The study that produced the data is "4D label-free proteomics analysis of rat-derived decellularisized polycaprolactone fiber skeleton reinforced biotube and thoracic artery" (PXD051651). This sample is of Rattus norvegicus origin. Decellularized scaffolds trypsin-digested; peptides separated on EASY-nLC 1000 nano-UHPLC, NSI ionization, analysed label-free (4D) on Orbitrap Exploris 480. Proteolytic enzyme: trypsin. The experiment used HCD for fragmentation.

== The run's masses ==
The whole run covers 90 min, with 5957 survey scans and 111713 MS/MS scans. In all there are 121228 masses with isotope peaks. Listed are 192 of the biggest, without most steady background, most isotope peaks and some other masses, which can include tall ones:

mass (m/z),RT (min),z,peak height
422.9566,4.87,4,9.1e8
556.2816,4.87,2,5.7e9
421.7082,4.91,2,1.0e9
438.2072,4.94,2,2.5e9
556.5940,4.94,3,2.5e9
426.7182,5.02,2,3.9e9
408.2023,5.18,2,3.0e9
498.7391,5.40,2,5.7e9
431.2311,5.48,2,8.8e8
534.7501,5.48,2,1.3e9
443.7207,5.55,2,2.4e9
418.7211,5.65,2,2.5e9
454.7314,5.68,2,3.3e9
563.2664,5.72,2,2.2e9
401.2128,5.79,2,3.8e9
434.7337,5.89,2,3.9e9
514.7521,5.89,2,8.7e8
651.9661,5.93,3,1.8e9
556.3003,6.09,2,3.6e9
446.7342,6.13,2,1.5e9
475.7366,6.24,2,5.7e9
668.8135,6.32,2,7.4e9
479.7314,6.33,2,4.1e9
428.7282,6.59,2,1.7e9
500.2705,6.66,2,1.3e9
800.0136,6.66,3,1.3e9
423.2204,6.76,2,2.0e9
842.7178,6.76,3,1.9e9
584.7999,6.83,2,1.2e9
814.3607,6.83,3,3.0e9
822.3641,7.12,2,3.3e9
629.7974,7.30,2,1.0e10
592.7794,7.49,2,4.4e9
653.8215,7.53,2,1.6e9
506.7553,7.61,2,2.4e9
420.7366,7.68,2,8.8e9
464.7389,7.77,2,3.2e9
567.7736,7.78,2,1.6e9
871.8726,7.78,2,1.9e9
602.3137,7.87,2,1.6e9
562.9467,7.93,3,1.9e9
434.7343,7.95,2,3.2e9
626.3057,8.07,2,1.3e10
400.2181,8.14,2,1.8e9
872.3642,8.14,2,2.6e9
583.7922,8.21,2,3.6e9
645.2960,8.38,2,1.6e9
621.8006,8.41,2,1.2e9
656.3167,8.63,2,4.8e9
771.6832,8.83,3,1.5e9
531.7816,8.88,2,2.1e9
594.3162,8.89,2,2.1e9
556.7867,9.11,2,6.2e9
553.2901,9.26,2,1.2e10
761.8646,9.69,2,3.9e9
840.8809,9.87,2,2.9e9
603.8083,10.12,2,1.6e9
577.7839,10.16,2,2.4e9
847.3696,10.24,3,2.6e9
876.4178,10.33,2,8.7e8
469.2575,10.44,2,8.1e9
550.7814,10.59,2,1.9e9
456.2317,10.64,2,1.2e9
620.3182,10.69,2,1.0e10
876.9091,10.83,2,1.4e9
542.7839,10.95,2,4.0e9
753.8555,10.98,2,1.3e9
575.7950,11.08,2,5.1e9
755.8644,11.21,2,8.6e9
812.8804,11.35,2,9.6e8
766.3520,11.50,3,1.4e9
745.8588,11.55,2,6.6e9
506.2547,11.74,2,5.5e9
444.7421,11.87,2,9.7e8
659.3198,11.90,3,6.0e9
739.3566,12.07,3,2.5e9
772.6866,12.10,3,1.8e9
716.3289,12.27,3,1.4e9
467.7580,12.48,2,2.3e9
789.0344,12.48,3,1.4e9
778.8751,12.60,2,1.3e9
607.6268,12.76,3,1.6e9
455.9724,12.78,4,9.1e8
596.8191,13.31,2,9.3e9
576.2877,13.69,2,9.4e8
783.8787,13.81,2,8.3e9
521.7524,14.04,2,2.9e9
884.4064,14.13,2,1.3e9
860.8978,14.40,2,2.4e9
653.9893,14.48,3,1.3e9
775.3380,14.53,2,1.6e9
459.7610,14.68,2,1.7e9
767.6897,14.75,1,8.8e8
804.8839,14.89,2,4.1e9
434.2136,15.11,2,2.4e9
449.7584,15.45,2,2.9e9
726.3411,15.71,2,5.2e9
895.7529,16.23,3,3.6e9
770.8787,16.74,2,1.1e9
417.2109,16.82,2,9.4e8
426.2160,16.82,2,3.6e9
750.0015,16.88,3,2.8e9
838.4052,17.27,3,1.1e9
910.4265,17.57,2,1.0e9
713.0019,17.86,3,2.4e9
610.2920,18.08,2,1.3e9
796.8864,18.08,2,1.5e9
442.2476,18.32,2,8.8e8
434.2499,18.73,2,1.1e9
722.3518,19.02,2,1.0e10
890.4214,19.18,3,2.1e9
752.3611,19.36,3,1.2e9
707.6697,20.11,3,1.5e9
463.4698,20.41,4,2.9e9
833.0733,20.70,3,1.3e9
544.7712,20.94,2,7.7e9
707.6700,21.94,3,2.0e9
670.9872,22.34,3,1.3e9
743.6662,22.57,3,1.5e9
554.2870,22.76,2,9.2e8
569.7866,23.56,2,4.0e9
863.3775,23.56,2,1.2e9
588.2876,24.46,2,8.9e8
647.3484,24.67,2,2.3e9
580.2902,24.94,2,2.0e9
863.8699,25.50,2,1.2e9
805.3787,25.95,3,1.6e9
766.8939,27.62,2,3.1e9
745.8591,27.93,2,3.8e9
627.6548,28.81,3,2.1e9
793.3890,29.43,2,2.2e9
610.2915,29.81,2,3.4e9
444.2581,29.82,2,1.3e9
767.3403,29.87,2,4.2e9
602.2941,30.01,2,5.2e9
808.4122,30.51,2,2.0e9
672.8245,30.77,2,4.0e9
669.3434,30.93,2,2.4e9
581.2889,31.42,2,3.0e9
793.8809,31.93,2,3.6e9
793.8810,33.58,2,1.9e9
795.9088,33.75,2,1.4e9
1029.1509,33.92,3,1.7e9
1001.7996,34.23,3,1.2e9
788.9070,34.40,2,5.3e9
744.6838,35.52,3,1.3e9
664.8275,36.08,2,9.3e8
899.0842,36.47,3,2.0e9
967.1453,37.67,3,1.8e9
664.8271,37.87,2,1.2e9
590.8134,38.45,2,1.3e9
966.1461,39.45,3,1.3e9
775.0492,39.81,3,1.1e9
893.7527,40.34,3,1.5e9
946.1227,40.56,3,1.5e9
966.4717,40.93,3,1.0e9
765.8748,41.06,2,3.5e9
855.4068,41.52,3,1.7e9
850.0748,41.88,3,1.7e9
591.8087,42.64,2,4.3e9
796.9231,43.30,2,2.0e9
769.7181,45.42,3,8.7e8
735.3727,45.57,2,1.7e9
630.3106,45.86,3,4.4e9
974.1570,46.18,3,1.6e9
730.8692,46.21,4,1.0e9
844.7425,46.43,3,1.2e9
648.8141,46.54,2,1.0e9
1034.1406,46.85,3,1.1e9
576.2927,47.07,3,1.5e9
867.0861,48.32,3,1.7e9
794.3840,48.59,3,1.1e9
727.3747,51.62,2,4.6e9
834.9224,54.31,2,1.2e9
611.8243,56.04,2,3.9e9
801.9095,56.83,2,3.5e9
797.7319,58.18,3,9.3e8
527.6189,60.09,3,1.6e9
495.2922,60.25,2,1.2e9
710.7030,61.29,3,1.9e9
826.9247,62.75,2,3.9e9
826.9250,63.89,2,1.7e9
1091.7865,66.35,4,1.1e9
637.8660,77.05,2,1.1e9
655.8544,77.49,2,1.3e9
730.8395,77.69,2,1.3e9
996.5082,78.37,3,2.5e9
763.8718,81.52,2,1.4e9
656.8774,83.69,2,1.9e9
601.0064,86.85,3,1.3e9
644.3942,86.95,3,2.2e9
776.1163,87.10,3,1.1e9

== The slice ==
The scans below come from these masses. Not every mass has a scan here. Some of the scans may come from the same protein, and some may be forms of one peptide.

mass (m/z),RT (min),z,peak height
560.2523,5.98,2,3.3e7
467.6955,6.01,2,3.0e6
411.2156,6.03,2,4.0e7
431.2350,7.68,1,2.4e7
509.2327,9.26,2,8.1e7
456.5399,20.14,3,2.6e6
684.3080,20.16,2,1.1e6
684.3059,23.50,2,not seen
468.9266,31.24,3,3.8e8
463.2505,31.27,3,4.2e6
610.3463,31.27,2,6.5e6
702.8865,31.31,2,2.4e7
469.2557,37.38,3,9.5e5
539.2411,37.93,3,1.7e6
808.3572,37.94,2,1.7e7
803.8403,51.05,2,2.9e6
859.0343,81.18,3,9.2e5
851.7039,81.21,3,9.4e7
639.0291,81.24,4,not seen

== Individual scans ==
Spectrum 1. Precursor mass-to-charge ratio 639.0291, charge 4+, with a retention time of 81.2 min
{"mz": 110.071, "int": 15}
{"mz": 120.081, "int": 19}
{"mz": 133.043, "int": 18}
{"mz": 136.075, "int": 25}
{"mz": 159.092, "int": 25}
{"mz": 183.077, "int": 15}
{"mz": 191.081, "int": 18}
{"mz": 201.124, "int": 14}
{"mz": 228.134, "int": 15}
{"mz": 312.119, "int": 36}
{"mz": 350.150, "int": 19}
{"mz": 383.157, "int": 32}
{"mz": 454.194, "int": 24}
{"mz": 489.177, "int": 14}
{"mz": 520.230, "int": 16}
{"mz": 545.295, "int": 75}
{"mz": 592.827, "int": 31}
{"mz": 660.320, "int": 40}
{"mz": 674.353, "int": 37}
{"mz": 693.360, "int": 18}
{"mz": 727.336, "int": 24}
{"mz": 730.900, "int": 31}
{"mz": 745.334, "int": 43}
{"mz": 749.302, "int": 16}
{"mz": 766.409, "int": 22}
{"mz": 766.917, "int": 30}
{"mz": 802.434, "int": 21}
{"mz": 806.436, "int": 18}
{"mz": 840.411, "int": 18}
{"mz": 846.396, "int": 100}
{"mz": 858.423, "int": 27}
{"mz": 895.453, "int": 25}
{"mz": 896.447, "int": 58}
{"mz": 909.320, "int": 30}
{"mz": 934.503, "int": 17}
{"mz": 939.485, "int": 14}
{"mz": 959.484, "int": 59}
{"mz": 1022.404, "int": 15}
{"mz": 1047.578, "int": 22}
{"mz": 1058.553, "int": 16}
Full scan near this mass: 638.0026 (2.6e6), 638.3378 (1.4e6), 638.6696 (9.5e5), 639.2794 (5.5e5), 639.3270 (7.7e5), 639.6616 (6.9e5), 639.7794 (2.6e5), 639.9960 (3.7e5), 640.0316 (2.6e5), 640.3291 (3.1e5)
Annotated peaks: 520.230 [y4+] | 749.302 [y6+ +DN] | 909.320 [y7+ +C(+57.02)] | 1022.404 [y8+ +L] | 489.177 [b4+] | 133.043 [Imm-C(cam)]
Matches:
  NC(+57.02)VDINEC(+57.02)VLNSLLC(+57.02)DNGQC(+57.02)R	0.90
From: Fibrillin-1 (Fbn1, A6HPX0)

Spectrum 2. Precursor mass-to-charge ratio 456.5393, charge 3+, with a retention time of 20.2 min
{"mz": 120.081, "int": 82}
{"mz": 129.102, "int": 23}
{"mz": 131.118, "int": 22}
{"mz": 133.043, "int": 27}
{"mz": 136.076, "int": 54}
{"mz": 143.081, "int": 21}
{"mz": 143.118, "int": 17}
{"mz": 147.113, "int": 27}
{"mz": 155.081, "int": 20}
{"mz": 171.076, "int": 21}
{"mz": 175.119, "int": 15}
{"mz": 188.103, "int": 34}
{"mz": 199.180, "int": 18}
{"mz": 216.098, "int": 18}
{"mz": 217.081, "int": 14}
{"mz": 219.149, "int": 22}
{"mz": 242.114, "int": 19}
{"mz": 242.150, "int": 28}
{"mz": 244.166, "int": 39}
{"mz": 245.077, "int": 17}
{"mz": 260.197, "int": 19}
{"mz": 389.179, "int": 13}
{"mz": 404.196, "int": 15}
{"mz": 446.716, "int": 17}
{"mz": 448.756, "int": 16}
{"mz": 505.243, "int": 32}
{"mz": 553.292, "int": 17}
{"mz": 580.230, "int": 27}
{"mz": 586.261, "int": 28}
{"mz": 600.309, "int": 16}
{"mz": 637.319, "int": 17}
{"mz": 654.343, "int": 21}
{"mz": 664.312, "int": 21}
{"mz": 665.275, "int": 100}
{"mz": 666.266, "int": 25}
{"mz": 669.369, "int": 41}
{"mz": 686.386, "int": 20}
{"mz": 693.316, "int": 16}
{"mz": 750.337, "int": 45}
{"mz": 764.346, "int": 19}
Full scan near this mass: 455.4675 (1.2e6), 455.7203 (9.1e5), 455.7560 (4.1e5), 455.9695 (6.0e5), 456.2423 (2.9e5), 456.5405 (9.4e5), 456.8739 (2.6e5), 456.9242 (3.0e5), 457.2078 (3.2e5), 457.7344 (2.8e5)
Annotated peaks: 147.113 [y1+ +K] | 244.166 [y2+ +P] | 404.196 [y3+ +C(+57.02)] | 505.243 [y4+ +T] | 665.275 [y5+ +C(+57.02)] | 764.346 [y6+ +V] | 216.098 [b2+ +NT] | 129.102 [y1-H2O+] | 586.261 [b6-H2O+] | 188.103 [a2+] | 242.114 [internal PGS] | 389.179 [internal PGSF] | 120.081 [Imm-F] | 133.043 [Imm-C(cam)]
Matches:
  NTPGSFVC(+57.02)TC(+57.02)PK	0.99
From: Fibrillin-1 (Fbn1, A6HPX0)

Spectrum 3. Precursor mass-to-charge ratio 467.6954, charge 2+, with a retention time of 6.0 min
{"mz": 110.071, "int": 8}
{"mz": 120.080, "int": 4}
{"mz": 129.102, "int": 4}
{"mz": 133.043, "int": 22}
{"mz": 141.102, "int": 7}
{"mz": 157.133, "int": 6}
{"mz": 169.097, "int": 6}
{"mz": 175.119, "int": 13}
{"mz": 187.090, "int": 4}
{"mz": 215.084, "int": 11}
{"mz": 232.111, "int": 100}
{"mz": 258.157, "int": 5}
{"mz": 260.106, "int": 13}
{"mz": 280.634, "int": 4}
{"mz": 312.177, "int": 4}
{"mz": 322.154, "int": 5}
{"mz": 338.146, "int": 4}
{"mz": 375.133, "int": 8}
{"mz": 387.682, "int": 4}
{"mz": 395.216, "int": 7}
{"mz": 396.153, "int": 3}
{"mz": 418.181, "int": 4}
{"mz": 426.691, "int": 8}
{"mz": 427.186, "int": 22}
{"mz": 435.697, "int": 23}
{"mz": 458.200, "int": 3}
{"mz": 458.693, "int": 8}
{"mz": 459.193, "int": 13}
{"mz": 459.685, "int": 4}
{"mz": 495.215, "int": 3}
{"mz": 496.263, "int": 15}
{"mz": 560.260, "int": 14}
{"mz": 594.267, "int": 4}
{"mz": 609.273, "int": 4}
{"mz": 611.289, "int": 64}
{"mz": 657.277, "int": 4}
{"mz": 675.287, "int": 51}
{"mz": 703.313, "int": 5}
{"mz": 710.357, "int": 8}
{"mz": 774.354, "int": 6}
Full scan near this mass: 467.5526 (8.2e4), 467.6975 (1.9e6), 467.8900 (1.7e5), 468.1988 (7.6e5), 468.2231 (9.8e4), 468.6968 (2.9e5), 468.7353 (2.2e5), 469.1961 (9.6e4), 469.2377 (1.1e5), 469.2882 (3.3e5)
Annotated peaks: 175.119 [y1+ +R] | 322.154 [y2+ +M(+15.99)] | 560.260 [y4+ +TH] | 280.634 [y4++] | 675.287 [y5+ +D] | 338.146 [y5++] | 774.354 [y6+ +V] | 387.682 [y6++] | 260.106 [b2+ +C(+57.02)V] | 375.133 [b3+ +D] | 258.157 [y2-CH4SO+] | 395.216 [y3-CH4SO+] | 496.263 [y4-CH4SO+] | 611.289 [y5-CH4SO+] | 657.277 [y5-H2O+] | 710.357 [y6-CH4SO+] | 133.043 [a1+] | 232.111 [a2+] | 435.697 [precursor-CH4SO++] | 458.693 [precursor-H2O++] | 110.071 [Imm-H]
Matches:
  C(+57.02)VDTHM(+15.99)R	0.98
From: Fibrillin-1 (Fbn1, A6HPX0)

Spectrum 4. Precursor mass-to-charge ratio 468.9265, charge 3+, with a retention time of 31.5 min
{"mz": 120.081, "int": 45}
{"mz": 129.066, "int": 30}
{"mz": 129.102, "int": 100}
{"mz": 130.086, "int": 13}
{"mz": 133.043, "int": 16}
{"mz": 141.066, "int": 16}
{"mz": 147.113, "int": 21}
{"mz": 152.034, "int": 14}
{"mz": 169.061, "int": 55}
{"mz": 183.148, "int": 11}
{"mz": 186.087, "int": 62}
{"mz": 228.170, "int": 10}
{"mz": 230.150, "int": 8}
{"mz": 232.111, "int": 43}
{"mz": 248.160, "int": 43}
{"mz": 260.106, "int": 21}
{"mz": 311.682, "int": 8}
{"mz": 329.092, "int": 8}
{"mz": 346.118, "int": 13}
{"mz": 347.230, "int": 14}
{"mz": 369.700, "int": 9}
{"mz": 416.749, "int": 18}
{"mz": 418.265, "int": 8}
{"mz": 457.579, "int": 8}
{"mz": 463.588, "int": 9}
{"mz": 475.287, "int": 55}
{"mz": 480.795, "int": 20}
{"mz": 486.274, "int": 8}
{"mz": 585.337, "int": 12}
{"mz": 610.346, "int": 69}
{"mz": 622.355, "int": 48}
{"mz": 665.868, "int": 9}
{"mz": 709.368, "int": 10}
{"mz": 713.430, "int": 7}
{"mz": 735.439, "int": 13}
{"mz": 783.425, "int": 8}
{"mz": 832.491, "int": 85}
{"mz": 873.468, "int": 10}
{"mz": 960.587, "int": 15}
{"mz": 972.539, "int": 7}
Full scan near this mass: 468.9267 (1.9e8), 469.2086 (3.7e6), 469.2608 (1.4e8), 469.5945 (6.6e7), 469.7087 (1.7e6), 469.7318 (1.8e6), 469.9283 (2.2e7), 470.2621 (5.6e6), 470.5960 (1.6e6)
Annotated peaks: 147.113 [y1+ +K] | 248.160 [y2+ +T] | 347.230 [y3+ +V] | 418.265 [y4+ +A] | 475.287 [y5+ +G] | 622.355 [y6+ +F] | 311.682 [y6++] | 735.439 [y7+ +L] | 832.491 [y8+ +P] | 416.749 [y8++] | 960.587 [y9+ +K] | 480.795 [y9++] | 610.346 [y11++ +C(+57.02)V] | 186.087 [b2+ +GQ] | 346.118 [b3+ +C(+57.02)] | 783.425 [b7+] | 129.102 [y1-H2O+] | 130.086 [y1-NH3+] | 230.150 [y2-H2O+] | 665.868 [y12-NH3++] | 169.061 [b2-NH3+] | 329.092 [b3-NH3+] | 129.066 [internal GA] | 228.170 [internal VK] | 232.111 [internal C(+57.02)V-CO] | 260.106 [internal C(+57.02)V] | 486.274 [internal PLFGA] | 585.337 [internal PLFGAV] | 120.081 [Imm-F] | 133.043 [Imm-C(cam)]
Matches:
  GQC(+57.02)VKPLFGAVTK	0.99
From: Fibrillin-1 (Fbn1, A6HPX0)

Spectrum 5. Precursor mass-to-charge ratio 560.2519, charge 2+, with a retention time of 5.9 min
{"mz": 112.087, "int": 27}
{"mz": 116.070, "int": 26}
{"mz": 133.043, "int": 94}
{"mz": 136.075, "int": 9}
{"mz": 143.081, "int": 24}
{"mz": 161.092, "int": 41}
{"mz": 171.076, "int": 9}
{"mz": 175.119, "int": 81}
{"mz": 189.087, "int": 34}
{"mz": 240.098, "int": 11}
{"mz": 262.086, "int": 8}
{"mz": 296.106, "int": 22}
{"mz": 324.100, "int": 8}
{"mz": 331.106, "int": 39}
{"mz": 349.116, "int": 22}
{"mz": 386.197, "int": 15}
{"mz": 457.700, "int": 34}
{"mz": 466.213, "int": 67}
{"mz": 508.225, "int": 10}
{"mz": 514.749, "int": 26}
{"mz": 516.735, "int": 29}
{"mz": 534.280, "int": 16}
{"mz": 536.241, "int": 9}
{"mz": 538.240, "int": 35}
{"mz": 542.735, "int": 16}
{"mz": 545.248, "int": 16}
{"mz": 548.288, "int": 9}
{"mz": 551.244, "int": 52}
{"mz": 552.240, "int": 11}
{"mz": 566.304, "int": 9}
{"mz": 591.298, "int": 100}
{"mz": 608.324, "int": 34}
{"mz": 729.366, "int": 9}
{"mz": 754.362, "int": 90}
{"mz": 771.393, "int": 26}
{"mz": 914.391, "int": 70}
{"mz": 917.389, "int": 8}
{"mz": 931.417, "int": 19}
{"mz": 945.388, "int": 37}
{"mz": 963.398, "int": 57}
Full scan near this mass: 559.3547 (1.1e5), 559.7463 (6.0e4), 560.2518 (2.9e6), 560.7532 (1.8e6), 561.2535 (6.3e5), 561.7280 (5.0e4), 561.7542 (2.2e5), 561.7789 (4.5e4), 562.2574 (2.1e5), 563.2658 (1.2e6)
Annotated peaks: 175.119 [y1+ +R] | 608.324 [y5+] | 771.393 [y6+ +Y] | 386.197 [y6++] | 931.417 [y7+ +C(+57.02)] | 466.213 [y7++] | 516.735 [y8++ +T] | 189.087 [b2+ +ST] | 349.116 [b3+ +C(+57.02)] | 945.388 [b8+] | 534.280 [y4-NH3+] | 591.298 [y5-NH3+] | 754.362 [y6-NH3+] | 914.391 [y7-NH3+] | 457.700 [y7-NH3++] | 508.225 [y8-NH3++] | 171.076 [b2-H2O+] | 331.106 [b3-H2O+] | 161.092 [a2+] | 917.389 [a8+] | 551.244 [precursor-H2O++] | 262.086 [internal TC(+57.02)] | 296.106 [internal C(+57.02)Y-CO] | 324.100 [internal C(+57.02)Y] | 112.087 [Imm-R-NH3] | 133.043 [Imm-C(cam)] | 136.075 [Imm-Y]
Matches:
  STC(+57.02)YGGYRR	0.99
From: Fibrillin-1 (Fbn1, A6HPX0)

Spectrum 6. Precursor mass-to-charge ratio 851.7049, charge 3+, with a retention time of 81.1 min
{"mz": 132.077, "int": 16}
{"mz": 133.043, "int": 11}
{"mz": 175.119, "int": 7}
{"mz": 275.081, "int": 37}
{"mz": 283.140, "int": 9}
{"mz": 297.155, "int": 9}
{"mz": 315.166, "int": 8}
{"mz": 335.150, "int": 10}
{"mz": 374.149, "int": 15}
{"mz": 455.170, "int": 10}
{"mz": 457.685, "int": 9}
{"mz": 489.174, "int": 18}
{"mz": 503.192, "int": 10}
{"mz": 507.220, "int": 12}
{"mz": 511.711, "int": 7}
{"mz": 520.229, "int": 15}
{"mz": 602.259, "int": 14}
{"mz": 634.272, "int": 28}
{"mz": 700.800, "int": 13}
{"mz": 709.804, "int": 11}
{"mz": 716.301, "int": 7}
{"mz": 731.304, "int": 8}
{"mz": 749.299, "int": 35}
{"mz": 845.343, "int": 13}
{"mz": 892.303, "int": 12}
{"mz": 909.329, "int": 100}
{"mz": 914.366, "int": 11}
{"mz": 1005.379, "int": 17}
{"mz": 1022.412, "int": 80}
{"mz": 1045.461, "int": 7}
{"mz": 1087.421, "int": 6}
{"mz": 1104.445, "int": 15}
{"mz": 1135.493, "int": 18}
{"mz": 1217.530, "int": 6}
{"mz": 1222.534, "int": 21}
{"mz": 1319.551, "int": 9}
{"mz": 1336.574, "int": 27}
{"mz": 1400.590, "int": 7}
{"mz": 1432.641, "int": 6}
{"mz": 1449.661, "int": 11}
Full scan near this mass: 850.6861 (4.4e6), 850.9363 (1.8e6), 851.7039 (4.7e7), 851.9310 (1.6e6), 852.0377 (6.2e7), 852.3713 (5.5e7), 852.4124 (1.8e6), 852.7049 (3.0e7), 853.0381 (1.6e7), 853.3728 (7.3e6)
The same neutral mass as scan 1, in a different charge state and at about the same time. The peaks in common include scan 1's b4+, y4+, y6+, y7+ and y8+.
Annotated peaks: 175.119 [y1+ +R] | 335.150 [y2+ +C(+57.02)] | 520.229 [y4+ +GQ] | 634.272 [y5+ +N] | 749.299 [y6+ +D] | 909.329 [y7+ +C(+57.02)] | 455.170 [y7++] | 1022.412 [y8+ +L] | 511.711 [y8++] | 1135.493 [y9+ +L] | 1222.534 [y10+ +S] | 1336.574 [y11+ +N] | 1449.661 [y12+ +L] | 275.081 [b2+ +NC(+57.02)] | 374.149 [b3+ +V] | 489.174 [b4+ +D] | 602.259 [b5+ +I] | 716.301 [b6+ +N] | 845.343 [b7+ +E] | 1005.379 [b8+ +C(+57.02)] | 1104.445 [b9+ +V] | 1217.530 [b10+ +L] | 892.303 [y7-NH3+] | 503.192 [y8-NH3++] | 1319.551 [y11-NH3+] | 1432.641 [y12-NH3+] | 1087.421 [b9-NH3+] | 1400.590 [b12-H2O+] | 297.155 [internal LNS-H2O] | 315.166 [internal LNS] | 133.043 [Imm-C(cam)]
Matches:
  NC(+57.02)VDINEC(+57.02)VLNSLLC(+57.02)DNGQC(+57.02)R	0.99
From: Fibrillin-1 (Fbn1, A6HPX0)

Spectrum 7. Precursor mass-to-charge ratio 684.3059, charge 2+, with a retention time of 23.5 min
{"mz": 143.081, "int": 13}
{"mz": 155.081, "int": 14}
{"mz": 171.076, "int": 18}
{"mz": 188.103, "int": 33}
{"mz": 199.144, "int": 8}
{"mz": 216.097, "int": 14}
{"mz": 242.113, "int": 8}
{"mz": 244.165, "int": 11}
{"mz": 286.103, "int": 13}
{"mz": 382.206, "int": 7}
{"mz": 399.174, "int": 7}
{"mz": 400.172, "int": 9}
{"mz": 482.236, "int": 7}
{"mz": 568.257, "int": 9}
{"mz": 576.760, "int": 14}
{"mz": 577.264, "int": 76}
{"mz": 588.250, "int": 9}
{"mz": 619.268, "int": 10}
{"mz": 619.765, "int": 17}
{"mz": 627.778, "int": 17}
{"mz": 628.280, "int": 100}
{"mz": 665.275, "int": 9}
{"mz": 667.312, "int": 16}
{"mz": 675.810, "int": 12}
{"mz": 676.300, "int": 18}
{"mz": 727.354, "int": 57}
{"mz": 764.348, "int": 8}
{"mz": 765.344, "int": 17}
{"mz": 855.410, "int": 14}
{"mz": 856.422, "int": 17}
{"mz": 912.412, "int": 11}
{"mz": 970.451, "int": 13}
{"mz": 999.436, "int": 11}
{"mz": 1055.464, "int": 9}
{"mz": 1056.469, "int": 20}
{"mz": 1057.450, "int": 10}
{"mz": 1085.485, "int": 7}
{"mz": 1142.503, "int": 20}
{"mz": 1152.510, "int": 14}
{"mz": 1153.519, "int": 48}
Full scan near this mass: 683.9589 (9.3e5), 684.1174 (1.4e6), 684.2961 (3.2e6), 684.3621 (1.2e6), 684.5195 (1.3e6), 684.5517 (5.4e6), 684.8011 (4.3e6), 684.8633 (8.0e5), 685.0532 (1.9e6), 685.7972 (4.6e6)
Same neutral mass as scan 2, at another charge, but 3 min later. Shared peaks include scan 2's b2+, y2+, y5+ and y6+.
Annotated peaks: 244.165 [y2+ +PK] | 665.275 [y5+ +C(+57.02)TC(+57.02)] | 764.348 [y6+ +V] | 1055.464 [y9+ +GSF] | 1152.510 [y10+ +P] | 576.760 [y10++] | 216.097 [b2+ +NT] | 568.257 [y10-NH3++] | 188.103 [a2+]
Matches:
  NTPGSFVC(+57.02)TC(+57.02)PK	0.90
From: Fibrillin-1 (Fbn1, A6HPX0)

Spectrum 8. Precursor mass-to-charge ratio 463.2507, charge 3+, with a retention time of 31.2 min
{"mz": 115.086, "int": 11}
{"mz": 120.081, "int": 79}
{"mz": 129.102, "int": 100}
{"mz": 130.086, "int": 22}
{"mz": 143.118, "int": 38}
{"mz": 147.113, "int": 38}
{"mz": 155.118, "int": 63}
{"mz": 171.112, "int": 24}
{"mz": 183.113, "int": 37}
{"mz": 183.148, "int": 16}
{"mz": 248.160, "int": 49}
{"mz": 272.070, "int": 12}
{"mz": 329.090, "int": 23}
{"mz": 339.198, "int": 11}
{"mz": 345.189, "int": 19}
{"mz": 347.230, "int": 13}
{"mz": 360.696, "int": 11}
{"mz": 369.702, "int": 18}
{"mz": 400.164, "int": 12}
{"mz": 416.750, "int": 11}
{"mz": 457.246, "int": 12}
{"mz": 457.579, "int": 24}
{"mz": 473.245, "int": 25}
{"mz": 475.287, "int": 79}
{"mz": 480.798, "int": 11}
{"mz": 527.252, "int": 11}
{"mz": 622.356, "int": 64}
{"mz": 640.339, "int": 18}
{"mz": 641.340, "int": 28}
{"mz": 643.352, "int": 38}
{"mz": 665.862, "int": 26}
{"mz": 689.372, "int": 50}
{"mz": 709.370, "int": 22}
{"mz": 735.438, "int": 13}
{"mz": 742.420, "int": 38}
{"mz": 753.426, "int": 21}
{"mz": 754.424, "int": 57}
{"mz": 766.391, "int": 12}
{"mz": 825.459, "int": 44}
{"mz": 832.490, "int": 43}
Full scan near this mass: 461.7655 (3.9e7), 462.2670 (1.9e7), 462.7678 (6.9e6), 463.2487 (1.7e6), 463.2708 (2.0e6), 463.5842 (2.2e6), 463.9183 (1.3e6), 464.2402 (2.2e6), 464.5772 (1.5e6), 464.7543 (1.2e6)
Against scan 4, this peptide measures about 17.03 Da lighter. Recurring here: scan 4's y2+, y3+, y5+, y6+, y7+, y8+, y8++ and y9++. Moved by the same mass: scan 4's b3+ to 329.090, b7+ to 766.391.
Annotated peaks: 147.113 [y1+ +K] | 248.160 [y2+ +T] | 347.230 [y3+ +V] | 475.287 [y5+ +GA] | 622.356 [y6+ +F] | 735.438 [y7+ +L] | 832.490 [y8+ +P] | 416.750 [y8++] | 480.798 [y9++ +K] | 665.862 [y12++ +Q(-17.03)C(+57.02)V] | 329.090 [b3+ +GQ(-17.03)C(+57.02)] | 766.391 [b7+] | 129.102 [y1-H2O+] | 130.086 [y1-NH3+] | 457.246 [precursor-H2O+++] | 457.579 [precursor-NH3+++] | 143.118 [internal AV-CO] | 171.112 [internal AV] | 272.070 [internal Q(-17.03)C(+57.02)] | 120.081 [Imm-F]
Matches:
  GQ(-17.03)C(+57.02)VKPLFGAVTK	0.75
  none of these	0.25
From: Fibrillin-1 (Fbn1, A6HPX0), if the peptide is right

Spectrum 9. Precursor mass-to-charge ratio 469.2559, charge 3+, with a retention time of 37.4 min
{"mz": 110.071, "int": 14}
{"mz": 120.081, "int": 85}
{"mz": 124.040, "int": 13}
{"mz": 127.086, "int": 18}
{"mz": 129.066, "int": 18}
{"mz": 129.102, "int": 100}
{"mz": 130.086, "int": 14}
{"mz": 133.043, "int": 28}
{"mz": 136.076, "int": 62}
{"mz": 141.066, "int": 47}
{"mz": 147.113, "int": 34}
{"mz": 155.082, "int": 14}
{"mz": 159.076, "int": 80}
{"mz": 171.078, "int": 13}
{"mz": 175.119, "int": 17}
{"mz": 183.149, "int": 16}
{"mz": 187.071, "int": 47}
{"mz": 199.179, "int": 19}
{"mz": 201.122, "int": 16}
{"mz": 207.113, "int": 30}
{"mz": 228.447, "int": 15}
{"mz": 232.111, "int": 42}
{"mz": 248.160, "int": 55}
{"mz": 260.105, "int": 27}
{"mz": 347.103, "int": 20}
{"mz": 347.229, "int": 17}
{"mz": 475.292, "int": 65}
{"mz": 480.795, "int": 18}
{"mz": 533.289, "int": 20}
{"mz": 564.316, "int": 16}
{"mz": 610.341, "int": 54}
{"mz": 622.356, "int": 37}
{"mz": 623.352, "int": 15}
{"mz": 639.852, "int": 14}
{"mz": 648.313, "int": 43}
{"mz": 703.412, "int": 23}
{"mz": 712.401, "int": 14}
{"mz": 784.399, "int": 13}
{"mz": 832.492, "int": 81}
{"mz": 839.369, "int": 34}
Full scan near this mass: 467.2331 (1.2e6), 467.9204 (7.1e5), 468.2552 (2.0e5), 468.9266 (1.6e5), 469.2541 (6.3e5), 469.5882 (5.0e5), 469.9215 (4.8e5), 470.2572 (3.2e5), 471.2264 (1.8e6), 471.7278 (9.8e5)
Relative to scan 4, the neutral mass is about 0.99 Da heavier. The peaks in common include scan 4's y1+, y2+, y3+, y5+, y6+, y8+, y9++ and y11++. Shifted by that mass: scan 4's b2+ to 187.071, b3+ to 347.103, b7+ to 784.399.
Annotated peaks: 147.113 [y1+ +K] | 248.160 [y2+ +T] | 347.229 [y3+ +V] | 475.292 [y5+ +GA] | 622.356 [y6+ +F] | 832.492 [y8+ +PL] | 480.795 [y9++ +K] | 610.341 [y11++ +C(+57.02)V] | 187.071 [b2+ +GQ(+0.98)] | 347.103 [b3+ +C(+57.02)] | 784.399 [b7+] | 129.102 [y1-H2O+] | 130.086 [y1-NH3+] | 201.122 [y4-NH3++] | 159.076 [a2+] | 129.066 [internal GA] | 232.111 [internal C(+57.02)V-CO] | 260.105 [internal C(+57.02)V] | 120.081 [Imm-F] | 133.043 [Imm-C(cam)]
Matches:
  GQ(+0.98)C(+57.02)VKPLFGAVTK	0.98
From: Fibrillin-1 (Fbn1, A6HPX0)

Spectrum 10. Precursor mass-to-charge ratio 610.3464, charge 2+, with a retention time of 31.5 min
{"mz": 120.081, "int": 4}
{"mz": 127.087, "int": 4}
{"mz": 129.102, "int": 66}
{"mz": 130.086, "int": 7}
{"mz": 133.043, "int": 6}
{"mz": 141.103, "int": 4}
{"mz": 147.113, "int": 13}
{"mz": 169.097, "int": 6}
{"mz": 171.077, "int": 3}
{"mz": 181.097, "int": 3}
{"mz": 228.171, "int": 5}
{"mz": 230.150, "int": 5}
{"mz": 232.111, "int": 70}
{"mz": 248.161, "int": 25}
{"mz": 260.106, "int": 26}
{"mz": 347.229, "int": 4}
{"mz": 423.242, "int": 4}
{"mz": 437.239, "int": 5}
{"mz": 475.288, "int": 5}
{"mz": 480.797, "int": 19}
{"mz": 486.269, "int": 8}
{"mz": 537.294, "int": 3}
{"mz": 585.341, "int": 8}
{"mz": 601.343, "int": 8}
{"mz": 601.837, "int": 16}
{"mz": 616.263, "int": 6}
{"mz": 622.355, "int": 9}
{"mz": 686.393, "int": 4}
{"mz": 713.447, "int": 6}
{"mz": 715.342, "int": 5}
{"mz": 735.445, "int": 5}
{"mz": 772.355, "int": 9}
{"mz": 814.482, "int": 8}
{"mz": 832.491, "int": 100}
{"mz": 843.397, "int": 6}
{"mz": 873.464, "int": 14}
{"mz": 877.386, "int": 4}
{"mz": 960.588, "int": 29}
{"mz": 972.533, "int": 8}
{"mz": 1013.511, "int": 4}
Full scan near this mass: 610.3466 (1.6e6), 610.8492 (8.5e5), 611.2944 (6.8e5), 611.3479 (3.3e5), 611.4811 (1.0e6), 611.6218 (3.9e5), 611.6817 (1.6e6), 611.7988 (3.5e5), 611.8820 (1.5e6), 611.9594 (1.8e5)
Compared with scan 4, the neutral mass is about 185.08 Da lighter. Recurring here: that scan's y2+, y3+, y5+, y6+, y7+, y8+, y9+ and y9++.
Annotated peaks: 147.113 [y1+ +K] | 248.161 [y2+ +T] | 347.229 [y3+ +V] | 475.288 [y5+ +GA] | 622.355 [y6+ +F] | 735.445 [y7+ +L] | 832.491 [y8+ +P] | 960.588 [y9+ +K] | 480.797 [y9++] | 260.106 [b2+ +C(+57.02)V] | 873.464 [b8+] | 437.239 [b8++] | 972.533 [b9+ +V] | 537.294 [b10++ +T] | 129.102 [y1-H2O+] | 130.086 [y1-NH3+] | 230.150 [y2-H2O+] | 814.482 [y8-H2O+] | 133.043 [a1+] | 232.111 [a2+] | 601.343 [precursor-H2O++] | 601.837 [precursor-NH3++] | 228.171 [internal VK] | 486.269 [internal PLFGA] | 585.341 [internal PLFGAV] | 120.081 [Imm-F]
Matches:
  C(+57.02)VKPLFGAVTK	0.99
From: Fibrillin-1 (Fbn1, A6HPX0)

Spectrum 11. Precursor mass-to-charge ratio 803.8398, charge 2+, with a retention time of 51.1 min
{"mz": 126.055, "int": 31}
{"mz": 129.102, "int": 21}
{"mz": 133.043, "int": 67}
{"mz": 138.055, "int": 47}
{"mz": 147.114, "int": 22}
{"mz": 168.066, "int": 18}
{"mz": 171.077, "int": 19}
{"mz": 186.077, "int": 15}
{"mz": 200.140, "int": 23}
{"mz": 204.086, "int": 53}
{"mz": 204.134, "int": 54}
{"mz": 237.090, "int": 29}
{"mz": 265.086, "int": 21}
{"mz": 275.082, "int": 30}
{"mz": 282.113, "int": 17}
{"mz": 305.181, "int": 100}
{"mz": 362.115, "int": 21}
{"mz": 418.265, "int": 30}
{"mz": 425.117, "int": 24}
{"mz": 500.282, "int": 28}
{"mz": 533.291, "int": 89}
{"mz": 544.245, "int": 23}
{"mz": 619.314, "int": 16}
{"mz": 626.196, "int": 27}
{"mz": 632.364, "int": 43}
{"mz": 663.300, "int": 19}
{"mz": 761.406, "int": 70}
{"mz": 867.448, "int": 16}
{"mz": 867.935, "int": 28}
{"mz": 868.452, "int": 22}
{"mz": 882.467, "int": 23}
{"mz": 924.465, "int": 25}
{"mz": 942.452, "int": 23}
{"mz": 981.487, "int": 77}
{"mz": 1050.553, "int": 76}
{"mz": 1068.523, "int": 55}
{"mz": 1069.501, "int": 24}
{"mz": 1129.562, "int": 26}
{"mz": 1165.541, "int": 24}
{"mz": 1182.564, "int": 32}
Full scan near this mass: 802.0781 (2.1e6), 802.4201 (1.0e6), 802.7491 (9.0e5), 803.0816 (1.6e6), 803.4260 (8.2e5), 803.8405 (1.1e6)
Annotated peaks: 147.114 [y1+ +K] | 204.134 [y2+ +G] | 305.181 [y3+ +T] | 418.265 [y4+ +I] | 533.291 [y5+ +D] | 632.364 [y6+ +V] | 761.406 [y7+ +E] | 924.465 [y8+ +Y] | 981.487 [y9+ +G] | 1068.523 [y10+ +S] | 1182.564 [y11+ +N] | 265.086 [b2+ +C(+47.98)I] | 425.117 [b3+ +C(+57.02)] | 626.196 [b5+ +NS] | 129.102 [y1-H2O+] | 1165.541 [y11-NH3+] | 663.300 [y12-NH3++] | 237.090 [a2+] | 275.082 [internal C(+57.02)N] | 362.115 [internal C(+57.02)NS] | 133.043 [Imm-C(cam)]
Matches:
  C(+47.98)IC(+57.02)NSGYEVDITGK	0.85
  none of these	0.15
From: Fibrillin-1 (Fbn1, A6HPX0)

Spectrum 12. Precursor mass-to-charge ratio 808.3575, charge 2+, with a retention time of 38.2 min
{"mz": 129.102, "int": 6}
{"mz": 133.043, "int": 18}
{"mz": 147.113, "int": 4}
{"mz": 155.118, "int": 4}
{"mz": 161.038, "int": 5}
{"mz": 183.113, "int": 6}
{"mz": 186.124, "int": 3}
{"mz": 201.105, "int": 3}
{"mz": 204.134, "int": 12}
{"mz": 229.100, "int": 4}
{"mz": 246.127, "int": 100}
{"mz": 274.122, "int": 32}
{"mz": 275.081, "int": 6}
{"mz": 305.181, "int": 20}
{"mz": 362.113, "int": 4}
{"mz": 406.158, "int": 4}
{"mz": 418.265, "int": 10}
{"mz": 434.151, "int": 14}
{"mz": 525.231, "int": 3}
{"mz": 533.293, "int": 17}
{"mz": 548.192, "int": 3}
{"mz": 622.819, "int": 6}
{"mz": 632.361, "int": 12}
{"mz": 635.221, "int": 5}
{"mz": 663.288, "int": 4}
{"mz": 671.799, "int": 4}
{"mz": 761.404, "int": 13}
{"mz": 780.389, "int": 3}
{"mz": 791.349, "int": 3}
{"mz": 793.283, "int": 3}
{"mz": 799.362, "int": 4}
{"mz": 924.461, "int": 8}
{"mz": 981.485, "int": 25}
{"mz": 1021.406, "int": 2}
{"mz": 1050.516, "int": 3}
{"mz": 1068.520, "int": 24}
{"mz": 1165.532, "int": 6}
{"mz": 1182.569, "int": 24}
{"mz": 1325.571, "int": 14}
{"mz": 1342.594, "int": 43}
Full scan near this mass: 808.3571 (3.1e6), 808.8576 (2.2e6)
Relative to scan 11, the neutral mass is about 9.04 Da heavier. Shared peaks include that scan's y4+, y5+, y6+, y7+, y8+, y9+, y10+ and y11+. Moved by the same mass: scan 11's b2+ to 274.122, b3+ to 434.151, b5+ to 635.221.
Annotated peaks: 147.113 [y1+ +K] | 204.134 [y2+ +G] | 305.181 [y3+ +T] | 418.265 [y4+ +I] | 533.293 [y5+ +D] | 632.361 [y6+ +V] | 761.404 [y7+ +E] | 924.461 [y8+ +Y] | 981.485 [y9+ +G] | 1068.520 [y10+ +S] | 1182.569 [y11+ +N] | 1342.594 [y12+ +C(+57.02)] | 671.799 [y12++] | 274.122 [b2+ +C(+57.02)I] | 434.151 [b3+ +C(+57.02)] | 548.192 [b4+ +N] | 635.221 [b5+ +S] | 129.102 [y1-H2O+] | 186.124 [y2-H2O+] | 1050.516 [y10-H2O+] | 1165.532 [y11-NH3+] | 1325.571 [y12-NH3+] | 663.288 [y12-NH3++] | 133.043 [a1+] | 246.127 [a2+] | 406.158 [a3+] | 275.081 [internal C(+57.02)N] | 362.113 [internal C(+57.02)NS]
Matches:
  C(+57.02)IC(+57.02)NSGYEVDITGK	0.99
From: Fibrillin-1 (Fbn1, A6HPX0)

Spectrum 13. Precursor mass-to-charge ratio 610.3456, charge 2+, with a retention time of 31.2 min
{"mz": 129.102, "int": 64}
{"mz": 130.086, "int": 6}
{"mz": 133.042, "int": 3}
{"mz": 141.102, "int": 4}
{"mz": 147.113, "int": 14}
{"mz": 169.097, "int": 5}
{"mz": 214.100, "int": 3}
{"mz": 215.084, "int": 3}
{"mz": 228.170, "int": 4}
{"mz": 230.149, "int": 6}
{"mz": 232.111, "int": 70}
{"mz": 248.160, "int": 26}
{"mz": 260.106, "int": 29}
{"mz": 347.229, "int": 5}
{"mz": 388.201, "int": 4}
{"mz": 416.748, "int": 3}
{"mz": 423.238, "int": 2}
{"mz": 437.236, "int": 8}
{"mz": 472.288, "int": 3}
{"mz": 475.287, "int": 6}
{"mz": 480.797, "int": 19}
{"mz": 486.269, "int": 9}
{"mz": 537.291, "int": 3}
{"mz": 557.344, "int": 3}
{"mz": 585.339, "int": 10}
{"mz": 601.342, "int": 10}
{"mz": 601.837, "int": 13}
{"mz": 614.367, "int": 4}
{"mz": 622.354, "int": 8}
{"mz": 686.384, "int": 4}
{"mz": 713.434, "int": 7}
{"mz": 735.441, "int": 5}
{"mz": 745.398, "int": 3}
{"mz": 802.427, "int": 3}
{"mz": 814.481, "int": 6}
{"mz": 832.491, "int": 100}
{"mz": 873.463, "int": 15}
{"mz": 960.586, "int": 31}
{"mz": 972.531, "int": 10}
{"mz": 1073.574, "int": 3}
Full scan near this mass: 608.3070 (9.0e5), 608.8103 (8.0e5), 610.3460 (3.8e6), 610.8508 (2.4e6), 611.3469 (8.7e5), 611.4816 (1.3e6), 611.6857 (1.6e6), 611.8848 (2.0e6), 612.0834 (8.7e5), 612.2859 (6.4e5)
The same precursor as scan 10 and at about the same time. Recurring here: that scan's y2+, y3+, y5+, y6+, y7+, y8+, y9+ and y9++.
Annotated peaks: 147.113 [y1+ +K] | 248.160 [y2+ +T] | 347.229 [y3+ +V] | 475.287 [y5+ +GA] | 622.354 [y6+ +F] | 735.441 [y7+ +L] | 832.491 [y8+ +P] | 416.748 [y8++] | 960.586 [y9+ +K] | 480.797 [y9++] | 260.106 [b2+ +C(+57.02)V] | 388.201 [b3+ +K] | 745.398 [b6+ +PLF] | 802.427 [b7+ +G] | 873.463 [b8+ +A] | 437.236 [b8++] | 972.531 [b9+ +V] | 1073.574 [b10+ +T] | 537.291 [b10++] | 129.102 [y1-H2O+] | 130.086 [y1-NH3+] | 230.149 [y2-H2O+] | 814.481 [y8-H2O+] | 472.288 [y9-NH3++] | 133.042 [a1+] | 232.111 [a2+] | 601.342 [precursor-H2O++] | 601.837 [precursor-NH3++] | 228.170 [internal VK] | 486.269 [internal PLFGA] | 585.339 [internal PLFGAV]
Matches:
  C(+57.02)VKPLFGAVTK	0.99
From: Fibrillin-1 (Fbn1, A6HPX0)

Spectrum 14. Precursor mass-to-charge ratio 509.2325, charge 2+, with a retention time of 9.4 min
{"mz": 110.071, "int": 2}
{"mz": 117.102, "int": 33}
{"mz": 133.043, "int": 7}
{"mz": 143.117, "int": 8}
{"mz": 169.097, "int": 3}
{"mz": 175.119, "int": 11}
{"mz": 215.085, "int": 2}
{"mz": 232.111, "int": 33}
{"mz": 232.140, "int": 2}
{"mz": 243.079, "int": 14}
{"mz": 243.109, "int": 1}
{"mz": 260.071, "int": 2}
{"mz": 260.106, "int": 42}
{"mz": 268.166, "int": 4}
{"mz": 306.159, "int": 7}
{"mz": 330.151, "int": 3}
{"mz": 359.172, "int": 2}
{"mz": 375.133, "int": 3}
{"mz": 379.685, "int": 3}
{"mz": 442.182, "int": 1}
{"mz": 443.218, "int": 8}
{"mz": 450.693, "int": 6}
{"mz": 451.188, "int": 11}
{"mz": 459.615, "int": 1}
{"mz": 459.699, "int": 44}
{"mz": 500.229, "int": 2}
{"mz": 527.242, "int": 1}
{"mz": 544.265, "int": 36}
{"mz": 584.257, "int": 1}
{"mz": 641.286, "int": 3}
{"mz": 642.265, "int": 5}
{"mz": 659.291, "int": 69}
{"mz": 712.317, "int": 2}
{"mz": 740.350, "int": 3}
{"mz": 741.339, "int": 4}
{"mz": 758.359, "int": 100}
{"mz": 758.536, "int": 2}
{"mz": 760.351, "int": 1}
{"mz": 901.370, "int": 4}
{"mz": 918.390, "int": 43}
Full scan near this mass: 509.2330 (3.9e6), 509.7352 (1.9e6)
Compared with scan 3, the neutral mass is about 83.07 Da heavier. Shared peaks include that scan's y1+. Shifted by that mass, divided by the ion's charge: scan 3's y5+ to 758.359 (y6+ here), y5++ to 379.685 (y6++ here).
Annotated peaks: 175.119 [y1+ +R] | 306.159 [y2+ +M] | 443.218 [y3+ +H] | 544.265 [y4+ +T] | 659.291 [y5+ +D] | 330.151 [y5++] | 758.359 [y6+ +V] | 379.685 [y6++] | 918.390 [y7+ +C(+57.02)] | 459.699 [y7++] | 260.106 [b2+ +VC(+57.02)] | 359.172 [b3+ +V] | 527.242 [y4-NH3+] | 641.286 [y5-H2O+] | 642.265 [y5-NH3+] | 740.350 [y6-H2O+] | 741.339 [y6-NH3+] | 901.370 [y7-NH3+] | 450.693 [y7-H2O++] | 451.188 [y7-NH3++] | 232.111 [a2+] | 500.229 [precursor-H2O++] | 375.133 [internal C(+57.02)VD] | 110.071 [Imm-H] | 133.043 [Imm-C(cam)]
Matches:
  VC(+57.02)VDTHMR	0.99
From: Fibrillin-1 (Fbn1, A6HPX0)

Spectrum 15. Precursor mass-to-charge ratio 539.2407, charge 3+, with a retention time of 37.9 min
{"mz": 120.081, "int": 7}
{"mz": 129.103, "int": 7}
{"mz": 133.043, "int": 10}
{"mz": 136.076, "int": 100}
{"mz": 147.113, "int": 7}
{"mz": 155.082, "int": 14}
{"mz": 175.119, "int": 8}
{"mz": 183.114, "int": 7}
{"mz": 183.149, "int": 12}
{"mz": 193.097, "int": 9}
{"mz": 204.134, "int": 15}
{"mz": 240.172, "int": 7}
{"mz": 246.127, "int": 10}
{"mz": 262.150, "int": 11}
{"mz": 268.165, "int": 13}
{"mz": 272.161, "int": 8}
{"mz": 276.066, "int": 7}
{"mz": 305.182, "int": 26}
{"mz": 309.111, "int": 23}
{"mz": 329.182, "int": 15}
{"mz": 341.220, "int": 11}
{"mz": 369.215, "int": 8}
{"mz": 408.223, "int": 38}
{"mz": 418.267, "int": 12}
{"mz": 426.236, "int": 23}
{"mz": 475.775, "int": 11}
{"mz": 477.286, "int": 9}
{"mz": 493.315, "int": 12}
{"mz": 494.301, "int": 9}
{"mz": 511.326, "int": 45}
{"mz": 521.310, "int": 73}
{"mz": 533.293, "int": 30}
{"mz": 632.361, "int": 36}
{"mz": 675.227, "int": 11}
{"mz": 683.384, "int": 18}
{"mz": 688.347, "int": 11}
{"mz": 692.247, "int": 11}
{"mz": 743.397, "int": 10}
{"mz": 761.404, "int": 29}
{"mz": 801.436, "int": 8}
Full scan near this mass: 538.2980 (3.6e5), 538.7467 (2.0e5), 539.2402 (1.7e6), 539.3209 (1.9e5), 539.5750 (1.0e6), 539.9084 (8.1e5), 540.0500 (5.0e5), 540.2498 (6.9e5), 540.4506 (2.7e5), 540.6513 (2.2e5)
Same neutral mass as scan 12, at another charge and at about the same time. Recurring here: scan 12's y1+, y2+, y3+, y4+, y5+, y6+ and y7+.
Annotated peaks: 147.113 [y1+ +K] | 204.134 [y2+ +G] | 305.182 [y3+ +T] | 418.267 [y4+ +I] | 533.293 [y5+ +D] | 632.361 [y6+ +V] | 761.404 [y7+ +E] | 692.247 [b6+] | 129.103 [y1-H2O+] | 743.397 [y7-H2O+] | 675.227 [b6-NH3+] | 133.043 [a1+] | 246.127 [a2+] | 272.161 [internal ITG] | 136.076 [Imm-Y]
Matches:
  C(+57.02)IC(+57.02)NSGYEVDITGK	0.99
From: Fibrillin-1 (Fbn1, A6HPX0)

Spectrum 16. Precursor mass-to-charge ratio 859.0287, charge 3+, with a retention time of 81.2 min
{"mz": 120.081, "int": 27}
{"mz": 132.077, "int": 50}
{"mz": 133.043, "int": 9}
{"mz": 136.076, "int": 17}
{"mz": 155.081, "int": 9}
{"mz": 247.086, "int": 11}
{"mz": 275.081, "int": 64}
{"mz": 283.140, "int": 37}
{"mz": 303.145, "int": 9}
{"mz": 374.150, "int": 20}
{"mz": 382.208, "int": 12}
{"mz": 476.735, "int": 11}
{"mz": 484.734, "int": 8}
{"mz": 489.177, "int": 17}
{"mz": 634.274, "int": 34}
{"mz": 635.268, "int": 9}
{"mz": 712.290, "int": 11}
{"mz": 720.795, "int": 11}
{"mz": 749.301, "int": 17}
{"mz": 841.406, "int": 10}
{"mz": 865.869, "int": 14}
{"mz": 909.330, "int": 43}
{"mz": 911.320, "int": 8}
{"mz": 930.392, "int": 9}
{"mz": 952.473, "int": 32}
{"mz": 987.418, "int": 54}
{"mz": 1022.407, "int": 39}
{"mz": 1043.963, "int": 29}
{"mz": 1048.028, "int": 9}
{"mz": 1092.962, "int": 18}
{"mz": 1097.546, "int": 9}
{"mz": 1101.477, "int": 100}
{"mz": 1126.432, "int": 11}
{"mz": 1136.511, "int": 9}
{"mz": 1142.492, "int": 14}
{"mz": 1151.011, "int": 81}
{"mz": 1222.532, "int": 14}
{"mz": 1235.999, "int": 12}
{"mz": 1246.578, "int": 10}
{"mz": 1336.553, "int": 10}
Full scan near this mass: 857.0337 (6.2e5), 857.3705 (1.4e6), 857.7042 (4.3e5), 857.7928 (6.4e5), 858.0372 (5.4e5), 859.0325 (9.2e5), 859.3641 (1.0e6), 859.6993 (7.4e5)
Relative to scan 6, this peptide measures about 21.97 Da heavier. Shared peaks include scan 6's b2+, b3+, b4+, y5+, y6+, y7+, y8+ and y10+. Moved by the same mass: that scan's b9+ to 1126.432.
Annotated peaks: 634.274 [y5+] | 749.301 [y6+ +D] | 909.330 [y7+ +C(+57.02)] | 1022.407 [y8+ +L] | 1222.532 [y10+ +SL] | 930.392 [y15++] | 987.418 [y16++ +N] | 1043.963 [y17++ +I] | 1101.477 [y18++ +D] | 1151.011 [y19++ +V] | 275.081 [b2+ +NC(+57.02)] | 374.150 [b3+ +V] | 489.177 [b4+ +D] | 1126.432 [b9+] | 1092.962 [y18-NH3++] | 1142.492 [y19-NH3++] | 247.086 [a2+] | 133.043 [Imm-C(cam)]
Matches:
  NC(+57.02)VDINEC(+57.02)VLNSLLC(+57.02)DNGQC(+57.02)R with a sodium ion in place of a proton (+21.982 Da); the site is not settled	0.90
From: Fibrillin-1 (Fbn1, A6HPX0)

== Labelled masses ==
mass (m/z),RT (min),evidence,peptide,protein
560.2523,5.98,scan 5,STC(+57.02)YGGYRR,Fbn1
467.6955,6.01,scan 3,C(+57.02)VDTHM(+15.99)R,Fbn1
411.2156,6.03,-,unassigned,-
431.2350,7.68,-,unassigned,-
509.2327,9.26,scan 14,VC(+57.02)VDTHMR,Fbn1
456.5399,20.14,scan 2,NTPGSFVC(+57.02)TC(+57.02)PK,Fbn1
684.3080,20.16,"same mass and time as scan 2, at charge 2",NTPGSFVC(+57.02)TC(+57.02)PK,Fbn1
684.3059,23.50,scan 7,NTPGSFVC(+57.02)TC(+57.02)PK,Fbn1
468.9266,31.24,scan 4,GQC(+57.02)VKPLFGAVTK,Fbn1
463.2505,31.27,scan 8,GQ(-17.03)C(+57.02)VKPLFGAVTK (uncertain),"Fbn1, if the peptide is right"
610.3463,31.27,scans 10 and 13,C(+57.02)VKPLFGAVTK,Fbn1
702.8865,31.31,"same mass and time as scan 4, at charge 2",GQC(+57.02)VKPLFGAVTK,Fbn1
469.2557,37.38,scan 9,GQ(+0.98)C(+57.02)VKPLFGAVTK,Fbn1
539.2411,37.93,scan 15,C(+57.02)IC(+57.02)NSGYEVDITGK,Fbn1
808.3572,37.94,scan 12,C(+57.02)IC(+57.02)NSGYEVDITGK,Fbn1
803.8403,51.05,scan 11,C(+47.98)IC(+57.02)NSGYEVDITGK,Fbn1
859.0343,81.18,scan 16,NC(+57.02)VDINEC(+57.02)VLNSLLC(+57.02)DNGQC(+57.02)R + a sodium ion in place of a proton (+21.982 Da) (site open),Fbn1
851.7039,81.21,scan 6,NC(+57.02)VDINEC(+57.02)VLNSLLC(+57.02)DNGQC(+57.02)R,Fbn1
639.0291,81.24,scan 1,NC(+57.02)VDINEC(+57.02)VLNSLLC(+57.02)DNGQC(+57.02)R,Fbn1

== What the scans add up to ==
- Scans 1, 2, 3, 4, 5, 6, 7, 9, 10, 11, 12, 13, 14, 15 and 16: 8 peptides of Fibrillin-1 (Fbn1, A6HPX0). These scans cover residues 652-681 and 749-795 of its 2872 residues. Scan 8 may belong here too.